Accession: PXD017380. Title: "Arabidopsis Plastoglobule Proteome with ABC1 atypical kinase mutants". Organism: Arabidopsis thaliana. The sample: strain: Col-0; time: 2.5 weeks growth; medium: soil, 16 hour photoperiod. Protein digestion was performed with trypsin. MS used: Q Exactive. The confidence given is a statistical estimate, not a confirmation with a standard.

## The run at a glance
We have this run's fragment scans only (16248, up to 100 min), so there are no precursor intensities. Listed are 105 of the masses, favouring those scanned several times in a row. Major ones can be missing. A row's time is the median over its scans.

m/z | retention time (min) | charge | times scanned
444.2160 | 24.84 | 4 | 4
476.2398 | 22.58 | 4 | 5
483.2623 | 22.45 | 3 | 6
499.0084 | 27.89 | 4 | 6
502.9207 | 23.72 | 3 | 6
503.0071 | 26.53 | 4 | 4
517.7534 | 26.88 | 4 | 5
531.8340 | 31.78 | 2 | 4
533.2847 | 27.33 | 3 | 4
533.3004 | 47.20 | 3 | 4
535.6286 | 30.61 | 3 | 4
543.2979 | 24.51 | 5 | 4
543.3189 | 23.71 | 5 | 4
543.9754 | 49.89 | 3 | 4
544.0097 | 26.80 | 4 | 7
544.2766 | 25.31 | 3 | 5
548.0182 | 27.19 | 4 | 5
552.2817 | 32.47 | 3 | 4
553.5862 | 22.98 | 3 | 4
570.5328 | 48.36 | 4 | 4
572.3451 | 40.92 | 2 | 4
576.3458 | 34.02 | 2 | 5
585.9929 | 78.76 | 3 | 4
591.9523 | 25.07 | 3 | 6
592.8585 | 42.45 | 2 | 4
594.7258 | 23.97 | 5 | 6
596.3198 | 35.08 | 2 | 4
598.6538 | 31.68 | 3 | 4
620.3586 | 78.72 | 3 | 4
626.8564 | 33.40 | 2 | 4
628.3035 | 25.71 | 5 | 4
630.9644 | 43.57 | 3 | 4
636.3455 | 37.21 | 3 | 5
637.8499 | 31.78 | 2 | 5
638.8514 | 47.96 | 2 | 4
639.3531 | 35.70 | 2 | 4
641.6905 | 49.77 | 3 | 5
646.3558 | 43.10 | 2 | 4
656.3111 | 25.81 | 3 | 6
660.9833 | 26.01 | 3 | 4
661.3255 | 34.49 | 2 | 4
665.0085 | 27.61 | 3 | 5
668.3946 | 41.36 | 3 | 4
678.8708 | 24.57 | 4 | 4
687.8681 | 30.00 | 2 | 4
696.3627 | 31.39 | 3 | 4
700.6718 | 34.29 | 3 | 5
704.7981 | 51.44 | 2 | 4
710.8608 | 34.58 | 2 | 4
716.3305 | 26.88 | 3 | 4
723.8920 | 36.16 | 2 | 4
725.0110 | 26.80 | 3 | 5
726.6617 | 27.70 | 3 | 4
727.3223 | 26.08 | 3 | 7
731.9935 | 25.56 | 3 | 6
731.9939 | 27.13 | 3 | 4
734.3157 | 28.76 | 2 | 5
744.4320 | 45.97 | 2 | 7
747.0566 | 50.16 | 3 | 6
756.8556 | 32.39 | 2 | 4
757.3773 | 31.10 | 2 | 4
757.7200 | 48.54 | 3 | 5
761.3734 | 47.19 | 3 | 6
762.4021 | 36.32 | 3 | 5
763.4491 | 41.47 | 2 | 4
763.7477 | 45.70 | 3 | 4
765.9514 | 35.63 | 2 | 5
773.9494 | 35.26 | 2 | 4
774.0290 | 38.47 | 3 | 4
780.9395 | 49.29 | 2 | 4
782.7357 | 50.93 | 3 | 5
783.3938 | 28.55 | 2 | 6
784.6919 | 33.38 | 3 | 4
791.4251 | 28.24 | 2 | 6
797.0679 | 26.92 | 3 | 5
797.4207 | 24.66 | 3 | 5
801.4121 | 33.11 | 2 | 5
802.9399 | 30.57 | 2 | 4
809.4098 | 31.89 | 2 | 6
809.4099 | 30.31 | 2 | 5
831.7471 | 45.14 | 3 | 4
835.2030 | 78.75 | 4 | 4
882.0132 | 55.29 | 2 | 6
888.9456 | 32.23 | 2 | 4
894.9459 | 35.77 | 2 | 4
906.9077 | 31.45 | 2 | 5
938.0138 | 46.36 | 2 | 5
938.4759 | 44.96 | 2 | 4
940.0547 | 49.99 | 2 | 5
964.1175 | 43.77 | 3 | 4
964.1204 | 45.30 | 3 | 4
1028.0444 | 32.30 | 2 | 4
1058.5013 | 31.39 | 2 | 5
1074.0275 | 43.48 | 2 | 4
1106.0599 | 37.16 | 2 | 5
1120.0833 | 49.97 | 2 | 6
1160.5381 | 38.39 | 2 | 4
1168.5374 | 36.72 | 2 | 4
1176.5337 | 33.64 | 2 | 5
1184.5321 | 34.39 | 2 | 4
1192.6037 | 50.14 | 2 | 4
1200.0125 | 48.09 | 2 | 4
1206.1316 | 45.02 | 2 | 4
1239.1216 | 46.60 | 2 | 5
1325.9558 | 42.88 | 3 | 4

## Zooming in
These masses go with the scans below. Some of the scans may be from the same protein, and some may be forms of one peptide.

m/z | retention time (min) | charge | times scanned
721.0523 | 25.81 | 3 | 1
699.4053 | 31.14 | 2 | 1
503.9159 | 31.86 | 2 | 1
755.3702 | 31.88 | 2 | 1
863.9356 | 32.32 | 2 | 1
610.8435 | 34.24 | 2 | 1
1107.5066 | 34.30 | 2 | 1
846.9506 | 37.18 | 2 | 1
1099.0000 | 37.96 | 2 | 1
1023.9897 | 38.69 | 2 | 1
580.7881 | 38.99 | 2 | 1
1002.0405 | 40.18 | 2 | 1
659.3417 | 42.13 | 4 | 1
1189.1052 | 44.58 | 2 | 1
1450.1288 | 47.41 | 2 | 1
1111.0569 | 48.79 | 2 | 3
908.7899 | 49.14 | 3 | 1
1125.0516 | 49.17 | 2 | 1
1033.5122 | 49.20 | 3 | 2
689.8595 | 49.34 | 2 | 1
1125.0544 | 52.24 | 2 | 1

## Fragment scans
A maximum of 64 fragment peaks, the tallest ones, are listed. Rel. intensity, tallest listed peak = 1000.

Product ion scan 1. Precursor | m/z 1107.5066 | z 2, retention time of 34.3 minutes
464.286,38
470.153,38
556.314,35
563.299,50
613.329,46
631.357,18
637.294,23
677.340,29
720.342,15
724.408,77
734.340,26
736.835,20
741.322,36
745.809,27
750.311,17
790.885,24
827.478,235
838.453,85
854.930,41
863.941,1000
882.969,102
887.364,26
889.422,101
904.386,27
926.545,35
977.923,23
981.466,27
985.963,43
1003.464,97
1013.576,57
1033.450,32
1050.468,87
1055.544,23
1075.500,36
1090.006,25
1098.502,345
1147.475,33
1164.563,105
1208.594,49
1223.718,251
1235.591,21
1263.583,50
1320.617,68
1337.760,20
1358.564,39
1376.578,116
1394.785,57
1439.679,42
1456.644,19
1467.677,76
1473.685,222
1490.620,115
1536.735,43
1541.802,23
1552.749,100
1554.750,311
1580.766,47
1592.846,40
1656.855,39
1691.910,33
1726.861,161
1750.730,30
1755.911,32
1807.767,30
Matched peaks: [(464.29, "y4"), (724.41, "y6"), (838.45, "y7"), (1164.56, "y10"), (1473.69, "y13"), (1726.86, "y15"), (863.94, "y15++"), (985.96, "y17++"), (741.32, "b6"), (1050.47, "b9"), (1376.58, "b12"), (1490.62, "b13"), (745.81, "b13++"), (1750.73, "b15"), (1807.77, "b16"), (904.39, "b16++"), (977.92, "b17++"), (854.93, "y15-H2O++"), (470.15, "b4-H2O"), (1147.48, "b10-NH3"), (1358.56, "b12-H2O"), (1098.50, "p-H2O++"), (563.30, "int PRPPD"), (677.34, "int PRPPDN")]
Peptide candidates:
* QDEDPRPPDNPDNPYGFLK (prob. 90%)

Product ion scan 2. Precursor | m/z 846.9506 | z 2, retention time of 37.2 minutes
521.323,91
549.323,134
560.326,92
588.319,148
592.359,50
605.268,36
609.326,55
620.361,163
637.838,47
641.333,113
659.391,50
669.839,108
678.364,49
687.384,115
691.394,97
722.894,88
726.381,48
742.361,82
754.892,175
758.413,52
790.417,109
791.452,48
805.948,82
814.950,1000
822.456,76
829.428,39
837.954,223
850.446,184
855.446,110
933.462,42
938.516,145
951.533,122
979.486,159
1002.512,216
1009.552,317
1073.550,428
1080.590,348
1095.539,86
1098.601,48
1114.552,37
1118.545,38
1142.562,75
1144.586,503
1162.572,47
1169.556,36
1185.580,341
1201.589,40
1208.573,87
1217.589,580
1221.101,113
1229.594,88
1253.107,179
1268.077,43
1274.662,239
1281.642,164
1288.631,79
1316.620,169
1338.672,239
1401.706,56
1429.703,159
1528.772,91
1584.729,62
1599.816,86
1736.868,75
Matched peaks: [(742.36, "y6"), (855.45, "y7"), (1002.51, "y8"), (1073.55, "y9"), (1144.59, "y10"), (1281.64, "y11"), (641.33, "y11++"), (1338.67, "y12"), (669.84, "y12++"), (726.38, "y13++"), (754.89, "y14++"), (790.42, "y15++"), (549.32, "b6"), (620.36, "b7"), (691.39, "b8"), (951.53, "b10"), (1098.60, "b11"), (678.36, "y6-CH4SO"), (791.45, "y7-CH4SO"), (938.52, "y8-CH4SO"), (1009.55, "y9-CH4SO"), (609.33, "y11-CH4SO++"), (637.84, "y12-CH4SO++"), (722.89, "y14-CH4SO++"), (758.41, "y15-CH4SO++"), (1080.59, "b11-H2O"), (521.32, "a6"), (592.36, "a7"), (814.95, "p-CH4SO++"), (837.95, "p-H2O++")]
Peptide candidates:
* LAGLGHAAFLFM(ox)TTAR (prob. 99%)

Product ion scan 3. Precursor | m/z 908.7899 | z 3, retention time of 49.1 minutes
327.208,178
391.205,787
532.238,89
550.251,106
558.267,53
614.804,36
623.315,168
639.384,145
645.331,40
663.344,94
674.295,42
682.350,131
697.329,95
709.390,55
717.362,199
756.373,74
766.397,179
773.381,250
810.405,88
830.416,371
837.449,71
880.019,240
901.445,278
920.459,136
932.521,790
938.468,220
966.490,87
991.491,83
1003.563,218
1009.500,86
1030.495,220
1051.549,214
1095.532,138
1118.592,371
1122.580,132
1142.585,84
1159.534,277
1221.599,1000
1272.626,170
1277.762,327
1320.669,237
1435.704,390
Matched peaks: [(391.21, "y3"), (773.38, "y7"), (830.42, "y8"), (901.45, "y9"), (1030.50, "y10"), (1159.53, "y11"), (1272.63, "y12"), (550.25, "b5"), (663.34, "b6"), (810.41, "b7"), (938.47, "b8"), (1051.55, "b9"), (1122.58, "b10"), (709.39, "y7-CH4SO"), (756.37, "y7-NH3"), (837.45, "y9-CH4SO"), (966.49, "y10-CH4SO"), (1095.53, "y11-CH4SO"), (532.24, "b5-H2O"), (645.33, "b6-H2O"), (920.46, "b8-H2O"), (1435.70, "b14-NH3")]
Peptide candidates:
* ISYADLFQLASATAIEEAGGPDIPM(ox)K (prob. 90%)
* ISYADLFQLASATAIEEAGGPDIP(ox)MK (prob. 10%)

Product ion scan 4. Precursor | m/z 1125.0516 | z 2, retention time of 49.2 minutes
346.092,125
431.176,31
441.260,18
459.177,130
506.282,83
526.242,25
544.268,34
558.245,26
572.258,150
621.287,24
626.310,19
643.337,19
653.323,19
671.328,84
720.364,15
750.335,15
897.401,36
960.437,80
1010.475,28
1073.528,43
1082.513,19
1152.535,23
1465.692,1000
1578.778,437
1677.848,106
Matched peaks: [(621.29, "y5"), (750.34, "y6"), (897.40, "y7"), (1010.48, "y8"), (1465.69, "y13"), (1578.78, "y14"), (1677.85, "y15"), (346.09, "b3"), (459.18, "b4"), (572.26, "b5"), (671.33, "b6"), (653.32, "b6-H2O"), (431.18, "a4"), (544.27, "a5"), (643.34, "a6")]
Peptide candidates:
* DDDLLVLPTDAALFEDPS(fo)FK (prob. 85%)

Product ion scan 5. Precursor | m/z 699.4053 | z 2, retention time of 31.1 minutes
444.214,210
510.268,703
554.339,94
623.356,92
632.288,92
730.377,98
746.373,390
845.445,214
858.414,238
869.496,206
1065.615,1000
Matched peaks: [(510.27, "y4"), (623.36, "y5"), (869.50, "y7"), (1065.62, "y9")]
Peptide candidates:
* GFKPVFVIPHEK (prob. 90%)

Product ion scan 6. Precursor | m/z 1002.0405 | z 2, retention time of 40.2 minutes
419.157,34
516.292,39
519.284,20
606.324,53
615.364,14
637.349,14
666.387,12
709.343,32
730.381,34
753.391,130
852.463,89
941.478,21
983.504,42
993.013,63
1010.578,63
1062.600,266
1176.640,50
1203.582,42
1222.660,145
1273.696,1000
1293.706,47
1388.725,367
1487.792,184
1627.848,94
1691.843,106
Matched peaks: [(519.28, "y5"), (606.32, "y6"), (753.39, "y7"), (852.46, "y8"), (1062.60, "y10"), (1176.64, "y11"), (1273.70, "y12"), (637.35, "y12++"), (1388.73, "y13"), (1487.79, "y14"), (1691.84, "y16"), (516.29, "b5"), (615.36, "b6"), (730.38, "b7"), (941.48, "b9"), (1627.85, "y16-CH4SO"), (666.39, "b7-CH4SO")]
Peptide candidates:
* VVIGM(ox)VDPNPIVFSSGISR (prob. 99%)

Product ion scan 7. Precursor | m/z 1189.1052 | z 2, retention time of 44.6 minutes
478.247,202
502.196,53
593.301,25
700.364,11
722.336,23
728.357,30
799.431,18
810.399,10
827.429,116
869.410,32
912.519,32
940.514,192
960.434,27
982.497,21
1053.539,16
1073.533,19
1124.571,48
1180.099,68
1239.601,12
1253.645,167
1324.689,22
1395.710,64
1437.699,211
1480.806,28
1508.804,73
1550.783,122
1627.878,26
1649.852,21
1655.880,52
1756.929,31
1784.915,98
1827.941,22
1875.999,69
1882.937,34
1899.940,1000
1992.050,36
Matched peaks: [(593.30, "y5"), (722.34, "y6"), (869.41, "y7"), (982.50, "y8"), (1053.54, "y9"), (1124.57, "y10"), (1239.60, "y11"), (1437.70, "y13"), (1550.78, "y14"), (1649.85, "y15"), (1876.00, "y17"), (502.20, "b4"), (728.36, "b6"), (827.43, "b7"), (940.51, "b8"), (1253.65, "b11"), (1324.69, "b12"), (1395.71, "b13"), (1508.80, "b14"), (1655.88, "b15"), (1784.92, "b16"), (1899.94, "b17"), (810.40, "b7-NH3"), (1882.94, "b17-NH3"), (700.36, "a6"), (799.43, "a7"), (912.52, "a8"), (1480.81, "a14"), (1627.88, "a15"), (1756.93, "a16"), (1180.10, "p-H2O++")]
Peptide candidates:
* RDDDLLVLPTDAALFEDPSFK (prob. 99%)

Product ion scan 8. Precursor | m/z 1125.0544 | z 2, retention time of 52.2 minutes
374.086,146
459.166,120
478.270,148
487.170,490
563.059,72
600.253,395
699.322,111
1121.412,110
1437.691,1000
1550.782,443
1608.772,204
Matched peaks: [(478.27, "y4"), (1437.69, "y13"), (1550.78, "y14"), (374.09, "b3"), (487.17, "b4"), (600.25, "b5"), (699.32, "b6")]
Peptide candidates:
* (fo)-DDDLLVLPTDAALFEDPSFK (prob. 35%)

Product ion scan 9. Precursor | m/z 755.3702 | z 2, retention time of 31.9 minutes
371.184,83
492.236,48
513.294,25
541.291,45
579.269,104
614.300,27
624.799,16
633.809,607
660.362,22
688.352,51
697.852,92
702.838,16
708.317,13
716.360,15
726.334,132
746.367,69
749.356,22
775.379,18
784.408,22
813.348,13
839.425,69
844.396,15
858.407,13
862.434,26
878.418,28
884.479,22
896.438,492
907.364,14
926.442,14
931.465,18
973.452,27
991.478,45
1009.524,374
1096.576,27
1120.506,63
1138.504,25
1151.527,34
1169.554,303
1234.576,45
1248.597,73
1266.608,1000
Matched peaks: [(492.24, "y4"), (579.27, "y5"), (726.33, "y6"), (839.43, "y7"), (896.44, "y8"), (1009.52, "y9"), (1169.55, "y10"), (1266.61, "y11"), (633.81, "y11++"), (697.85, "y12++"), (614.30, "b5"), (784.41, "b7"), (931.47, "b8"), (1234.58, "b11"), (708.32, "y6-H2O"), (878.42, "y8-H2O"), (1151.53, "y10-H2O"), (1248.60, "y11-H2O"), (624.80, "y11-H2O++"), (746.37, "p-H2O++"), (688.35, "int PC(cam)IGLF")]
Peptide candidates:
* DKPC(cam)IGLFSSEEK (prob. 99%)

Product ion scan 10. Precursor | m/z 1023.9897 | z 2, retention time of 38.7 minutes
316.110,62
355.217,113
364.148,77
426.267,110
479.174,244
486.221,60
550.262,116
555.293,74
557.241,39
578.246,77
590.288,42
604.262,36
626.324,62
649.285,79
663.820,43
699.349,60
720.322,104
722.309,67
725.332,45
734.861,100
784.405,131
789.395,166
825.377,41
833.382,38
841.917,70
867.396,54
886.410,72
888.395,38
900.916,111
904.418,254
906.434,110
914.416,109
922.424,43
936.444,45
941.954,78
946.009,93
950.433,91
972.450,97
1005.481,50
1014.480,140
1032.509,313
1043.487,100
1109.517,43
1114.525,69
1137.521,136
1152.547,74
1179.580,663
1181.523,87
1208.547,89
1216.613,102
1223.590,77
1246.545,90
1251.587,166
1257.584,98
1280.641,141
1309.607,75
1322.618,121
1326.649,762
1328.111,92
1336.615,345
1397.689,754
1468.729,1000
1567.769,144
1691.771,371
Matched peaks: [(555.29, "y5"), (626.32, "y6"), (789.40, "y7"), (904.42, "y8"), (1032.51, "y9"), (1179.58, "y10"), (590.29, "y10++"), (1326.65, "y11"), (663.82, "y11++"), (1397.69, "y12"), (699.35, "y12++"), (1468.73, "y13"), (734.86, "y13++"), (1567.77, "y14"), (784.41, "y14++"), (841.92, "y15++"), (906.43, "y16++"), (941.95, "y17++"), (364.15, "b3"), (479.17, "b4"), (578.25, "b5"), (649.29, "b6"), (720.32, "b7"), (867.40, "b8"), (1257.58, "b11"), (1691.77, "b15"), (950.43, "b17++"), (886.41, "y8-H2O"), (1309.61, "y11-NH3"), (1014.48, "p-H2O++")]
Peptide candidates:
* YAEDVAAFFKDYAEAHAK as its M+1 isotope (prob. 99%)

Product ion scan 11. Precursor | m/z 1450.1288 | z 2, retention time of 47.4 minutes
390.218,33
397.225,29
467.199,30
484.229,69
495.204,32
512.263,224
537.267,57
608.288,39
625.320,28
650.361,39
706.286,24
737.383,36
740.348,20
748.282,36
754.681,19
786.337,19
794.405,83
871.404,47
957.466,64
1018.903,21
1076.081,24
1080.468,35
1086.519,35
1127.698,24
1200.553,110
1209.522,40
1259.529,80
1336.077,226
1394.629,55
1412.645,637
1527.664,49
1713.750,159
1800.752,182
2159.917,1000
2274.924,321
Matched peaks: [(537.27, "y5"), (650.36, "y6"), (737.38, "y7"), (794.41, "y8"), (957.47, "y9"), (1086.52, "y10"), (1200.55, "y11"), (1412.65, "y13"), (1527.66, "y14"), (1713.75, "y16"), (1800.75, "y17"), (2159.92, "y20"), (1080.47, "y20++"), (2274.92, "y21"), (1336.08, "y24++"), (625.32, "b5"), (740.35, "b6"), (1394.63, "y13-H2O"), (495.20, "b4-NH3"), (608.29, "b5-NH3"), (397.23, "int PWL")]
Peptide candidates:
* NNPWLDPFDSGEDPDNEYGSLFADGK (prob. 99%)

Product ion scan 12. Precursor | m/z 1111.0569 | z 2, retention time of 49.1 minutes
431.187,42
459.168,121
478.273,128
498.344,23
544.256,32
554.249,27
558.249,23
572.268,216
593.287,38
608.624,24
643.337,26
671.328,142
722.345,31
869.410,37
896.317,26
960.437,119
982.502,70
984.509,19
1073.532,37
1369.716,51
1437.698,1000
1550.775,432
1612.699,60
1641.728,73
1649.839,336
Compared with scan 4, this peptide measures about 27.99 Da lighter. Recurring here: that scan's b4 and b6. Moved by the same mass: that scan's y5 to 593.29, y6 to 722.35, y7 to 869.41, y13 to 1437.70, y14 to 1550.78.
Matched peaks: [(478.27, "y4"), (593.29, "y5"), (722.35, "y6"), (869.41, "y7"), (1437.70, "y13"), (1550.78, "y14"), (1649.84, "y15"), (459.17, "b4"), (671.33, "b6"), (982.50, "b9"), (554.25, "b5-H2O")]
Peptide candidates:
* DDDLLVLPTDAALFEDPSFK (prob. 90%)

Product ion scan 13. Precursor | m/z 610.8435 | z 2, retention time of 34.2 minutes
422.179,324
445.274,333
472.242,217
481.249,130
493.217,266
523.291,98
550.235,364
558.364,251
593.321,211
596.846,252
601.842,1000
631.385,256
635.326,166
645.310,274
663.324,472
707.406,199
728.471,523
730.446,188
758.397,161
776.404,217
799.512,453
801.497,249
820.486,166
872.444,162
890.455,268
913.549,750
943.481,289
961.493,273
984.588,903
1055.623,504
Matched peaks: [(445.27, "y4"), (558.36, "y5"), (728.47, "y7"), (799.51, "y8"), (913.55, "y9"), (984.59, "y10"), (1055.62, "y11"), (422.18, "b4"), (493.22, "b5"), (550.24, "b6"), (663.32, "b7"), (776.40, "b8"), (890.46, "b9"), (961.49, "b10"), (481.25, "b10++"), (645.31, "b7-H2O"), (758.40, "b8-H2O"), (872.44, "b9-H2O"), (943.48, "b10-H2O"), (472.24, "b10-H2O++"), (635.33, "a7"), (601.84, "p-H2O++")]
Peptide candidates:
* (fo)-HAANAGLLNALK (prob. 90%)

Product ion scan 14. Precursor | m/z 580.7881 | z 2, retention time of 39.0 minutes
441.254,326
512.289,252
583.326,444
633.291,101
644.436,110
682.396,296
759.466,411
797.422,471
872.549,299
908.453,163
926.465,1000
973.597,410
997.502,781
Matched peaks: [(441.25, "y3"), (512.29, "y4"), (583.33, "y5"), (682.40, "y6"), (797.42, "y7"), (926.47, "y8"), (997.50, "y9"), (908.45, "y8-H2O")]
Peptide candidates:
* YAEDVAAFFK (prob. 99%)

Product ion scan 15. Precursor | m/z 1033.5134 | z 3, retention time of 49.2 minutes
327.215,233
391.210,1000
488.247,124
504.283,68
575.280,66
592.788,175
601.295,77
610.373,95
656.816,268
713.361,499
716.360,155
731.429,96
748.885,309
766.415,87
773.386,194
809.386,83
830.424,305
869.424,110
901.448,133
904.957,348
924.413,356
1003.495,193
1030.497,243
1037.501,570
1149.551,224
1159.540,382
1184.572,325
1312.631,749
Relative to scan 3, this peptide measures about 374.17 Da heavier. Shared peaks include scan 3's y7, y8, y9, y10 and y11. Moved by the same mass: that scan's b5 to 924.41 (b8 here), b6 to 1037.50 (b9 here), b7 to 1184.57 (b10 here), b8 to 1312.63 (b11 here).
Matched peaks: [(504.28, "y4"), (716.36, "y6"), (773.39, "y7"), (830.42, "y8"), (901.45, "y9"), (1030.50, "y10"), (1159.54, "y11"), (488.25, "b4"), (575.28, "b5"), (809.39, "b7"), (924.41, "b8"), (1037.50, "b9"), (1184.57, "b10"), (1312.63, "b11"), (601.30, "y5-H2O"), (766.42, "y8-CH4SO")]
Peptide candidates:
* YPNISYADLFQLASATAIEEAGGPDIPM(ox)K (prob. 98%)

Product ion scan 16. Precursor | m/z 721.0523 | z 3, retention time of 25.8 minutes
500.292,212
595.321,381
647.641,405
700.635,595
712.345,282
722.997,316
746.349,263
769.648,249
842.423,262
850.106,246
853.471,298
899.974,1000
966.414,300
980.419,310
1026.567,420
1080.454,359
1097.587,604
Matched peaks: [(595.32, "y5"), (1026.57, "y9"), (1097.59, "y10"), (899.97, "y16++"), (842.42, "y15-H2O++")]
Peptide candidates:
* FSKPYVDQVATTTKPHVDK (prob. 60%)

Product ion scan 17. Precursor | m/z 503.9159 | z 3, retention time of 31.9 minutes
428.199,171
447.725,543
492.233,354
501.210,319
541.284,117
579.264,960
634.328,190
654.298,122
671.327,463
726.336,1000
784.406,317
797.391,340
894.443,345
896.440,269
Same neutral mass as scan 9, at another charge and at about the same time. The peaks in common include that scan's b7, y4, y5, y6 and y8.
Matched peaks: [(492.23, "y4"), (579.26, "y5"), (726.34, "y6"), (896.44, "y8"), (501.21, "b4"), (671.33, "b6"), (784.41, "b7"), (654.30, "b6-NH3"), (428.20, "int PC(cam)IG"), (541.28, "int PC(cam)IGL")]
Peptide candidates:
* DKPC(cam)IGLFSSEEK (prob. 99%)

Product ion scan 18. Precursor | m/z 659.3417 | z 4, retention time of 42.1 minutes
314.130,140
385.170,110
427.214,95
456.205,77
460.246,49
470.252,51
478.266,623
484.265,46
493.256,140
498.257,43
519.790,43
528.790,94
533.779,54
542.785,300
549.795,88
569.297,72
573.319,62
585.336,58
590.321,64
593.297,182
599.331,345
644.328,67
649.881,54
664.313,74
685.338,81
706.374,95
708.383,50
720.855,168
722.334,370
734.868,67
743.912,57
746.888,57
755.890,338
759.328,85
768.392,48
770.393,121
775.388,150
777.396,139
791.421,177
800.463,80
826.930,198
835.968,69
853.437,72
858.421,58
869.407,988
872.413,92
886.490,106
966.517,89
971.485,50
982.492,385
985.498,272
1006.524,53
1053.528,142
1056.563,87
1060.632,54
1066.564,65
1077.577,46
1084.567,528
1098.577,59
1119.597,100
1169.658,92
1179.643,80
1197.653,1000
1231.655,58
Relative to scan 7, the neutral mass is about 257.14 Da heavier. Shared peaks include that scan's y5, y6, y7, y8 and y9. Moved by the same mass: scan 7's b4 to 759.33 (b6 here), b6 to 985.50 (b8 here), b7 to 1084.57 (b9 here), b8 to 1197.65 (b10 here).
Matched peaks: [(478.27, "y4"), (593.30, "y5"), (722.33, "y6"), (869.41, "y7"), (982.49, "y8"), (1053.53, "y9"), (759.33, "b6"), (872.41, "b7"), (985.50, "b8"), (493.26, "b8++"), (1084.57, "b9"), (542.79, "b9++"), (1197.65, "b10"), (599.33, "b10++"), (755.89, "b13++"), (791.42, "b14++"), (826.93, "b15++"), (1066.56, "b9-H2O"), (533.78, "b9-H2O++"), (1179.64, "b10-H2O"), (590.32, "b10-H2O++"), (746.89, "b13-H2O++"), (1169.66, "a10"), (385.17, "int PTDA"), (569.30, "int PTDAAL")]
Peptide candidates:
* EKRDDDLLVLPTDAALFEDPSFK (prob. 99%)

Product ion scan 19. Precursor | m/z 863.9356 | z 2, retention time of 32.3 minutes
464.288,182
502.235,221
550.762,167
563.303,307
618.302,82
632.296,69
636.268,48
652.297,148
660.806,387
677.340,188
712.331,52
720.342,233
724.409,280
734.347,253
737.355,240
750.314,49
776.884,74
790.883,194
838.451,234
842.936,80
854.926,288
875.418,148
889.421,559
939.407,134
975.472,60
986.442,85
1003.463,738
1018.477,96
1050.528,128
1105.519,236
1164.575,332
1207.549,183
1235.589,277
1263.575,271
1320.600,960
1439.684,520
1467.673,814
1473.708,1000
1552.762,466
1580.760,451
Compared with scan 1, this peptide measures about 487.14 Da lighter. Recurring here: scan 1's y4, y6, y7, y10 and y13. Shifted by that mass, divided by the ion's charge: that scan's b12 to 889.42 (b8 here), b13 to 1003.46 (b9 here), b13++ to 502.24 (b9++ here), b15 to 1263.58 (b11 here), b16 to 1320.60 (b12 here).
Matched peaks: [(464.29, "y4"), (724.41, "y6"), (838.45, "y7"), (1050.53, "y9"), (1164.58, "y10"), (1473.71, "y13"), (737.36, "y13++"), (563.30, "b5"), (677.34, "b6"), (889.42, "b8"), (1003.46, "b9"), (502.24, "b9++"), (550.76, "b10++"), (1263.58, "b11"), (632.30, "b11++"), (1320.60, "b12"), (660.81, "b12++"), (1467.67, "b13"), (734.35, "b13++"), (1580.76, "b14"), (790.88, "b14++"), (986.44, "b9-NH3"), (652.30, "b12-NH3++"), (975.47, "a9"), (1235.59, "a11"), (1439.68, "a13"), (1552.76, "a14"), (854.93, "p-H2O++"), (636.27, "int PPDNPD")]
Peptide candidates:
* PRPPDNPDNPYGFLK (prob. 99%)

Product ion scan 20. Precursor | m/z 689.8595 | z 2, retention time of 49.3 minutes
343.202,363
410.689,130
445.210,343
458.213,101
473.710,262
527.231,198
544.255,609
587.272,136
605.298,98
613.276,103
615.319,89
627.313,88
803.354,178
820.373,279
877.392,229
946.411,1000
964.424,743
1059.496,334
Matched peaks: [(544.26, "b5"), (820.37, "b7"), (877.39, "b8"), (964.42, "b9"), (527.23, "b5-NH3"), (803.35, "b7-NH3"), (946.41, "b9-H2O"), (1059.50, "b10-H2O")]
Peptide candidates:
* NAMQVFEGSLALV (prob. 90%)

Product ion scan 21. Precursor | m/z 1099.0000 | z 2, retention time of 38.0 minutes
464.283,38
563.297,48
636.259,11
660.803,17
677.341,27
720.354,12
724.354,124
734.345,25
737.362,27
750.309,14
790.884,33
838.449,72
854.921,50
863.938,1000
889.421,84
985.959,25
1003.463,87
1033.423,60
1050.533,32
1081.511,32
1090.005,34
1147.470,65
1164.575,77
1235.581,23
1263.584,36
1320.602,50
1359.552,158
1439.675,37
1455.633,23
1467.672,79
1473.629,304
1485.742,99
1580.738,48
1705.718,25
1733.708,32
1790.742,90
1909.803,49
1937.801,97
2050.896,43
Relative to scan 1, this peptide measures about 17.01 Da lighter. The peaks in common include scan 1's y4, y7, y10, y15++ and y17++. Moved by the same mass: scan 1's b12 to 1359.55, b15 to 1733.71, b16 to 1790.74.
Matched peaks: [(464.28, "y4"), (838.45, "y7"), (1050.53, "y9"), (1164.58, "y10"), (737.36, "y13++"), (863.94, "y15++"), (985.96, "y17++"), (1033.42, "b9"), (1147.47, "b10"), (1359.55, "b12"), (1733.71, "b15"), (1790.74, "b16"), (1937.80, "b17"), (2050.90, "b18"), (854.92, "y15-H2O++"), (1705.72, "a15"), (1909.80, "a17"), (1090.01, "p-H2O++"), (563.30, "int PRPPD"), (677.34, "int PRPPDN")]
Peptide candidates:
* (pyro)-QDEDPRPPDNPDNPYGFLK (prob. 99%)

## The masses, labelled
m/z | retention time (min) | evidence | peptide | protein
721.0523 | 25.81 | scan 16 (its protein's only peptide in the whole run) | FSKPYVDQVATTTKPHVDK (uncertain) | hypothetical protein (A0A7G2F590), if the peptide is right (rests on one peptide)
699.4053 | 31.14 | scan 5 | GFKPVFVIPHEK | PNSB1
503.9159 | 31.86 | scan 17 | DKPC(cam)IGLFSSEEK | PNSB1
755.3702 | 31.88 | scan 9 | DKPC(cam)IGLFSSEEK | PNSB1
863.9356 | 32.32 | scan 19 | PRPPDNPDNPYGFLK | PNSB1
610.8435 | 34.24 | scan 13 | (fo)-HAANAGLLNALK | APXT
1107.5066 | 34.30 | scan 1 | QDEDPRPPDNPDNPYGFLK | PNSB1
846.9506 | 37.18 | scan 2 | LAGLGHAAFLFM(ox)TTAR | PNSB1
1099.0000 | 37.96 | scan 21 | (pyro)-QDEDPRPPDNPDNPYGFLK | PNSB1
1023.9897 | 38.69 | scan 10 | YAEDVAAFFKDYAEAHAK as its M+1 isotope | APXT
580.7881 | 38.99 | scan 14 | YAEDVAAFFK | APXT
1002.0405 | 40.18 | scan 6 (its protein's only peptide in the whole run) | VVIGM(ox)VDPNPIVFSSGISR | PYRD (rests on one peptide)
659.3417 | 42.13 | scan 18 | EKRDDDLLVLPTDAALFEDPSFK | APXT
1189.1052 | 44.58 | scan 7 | RDDDLLVLPTDAALFEDPSFK | APXT
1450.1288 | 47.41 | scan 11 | NNPWLDPFDSGEDPDNEYGSLFADGK | PNSB1
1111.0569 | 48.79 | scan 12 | DDDLLVLPTDAALFEDPSFK | APXT
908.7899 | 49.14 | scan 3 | ISYADLFQLASATAIEEAGGPDIPM(ox)K (site uncertain) | APXT
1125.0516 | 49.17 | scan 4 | DDDLLVLPTDAALFEDPS(fo)FK | APXT
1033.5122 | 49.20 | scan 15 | YPNISYADLFQLASATAIEEAGGPDIPM(ox)K | APXT
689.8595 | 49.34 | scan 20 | NAMQVFEGSLALV | PNSB1
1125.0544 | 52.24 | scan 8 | (fo)-DDDLLVLPTDAALFEDPSFK (only a guess) | APXT, if the peptide is right

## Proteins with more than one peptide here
- Scans 1, 2, 5, 9, 11, 17, 19, 20 and 21: 7 peptides of Photosynthetic NDH subunit of subcomplex B 1, chloroplastic (PNSB1, Q9S9N6). These scans cover residues 51-95, 204-219, 343-354, 403-415 and 449-461 of its 461 residues.
- Scans 3, 4, 7, 10, 12, 13, 14, 15 and 18: 8 peptides of L-ascorbate peroxidase T, chloroplastic (APXT, Q42593). These scans cover residues 142-153, 162-190, 290-312 and 318-335 of its 426 residues. Scan 8 may belong here too.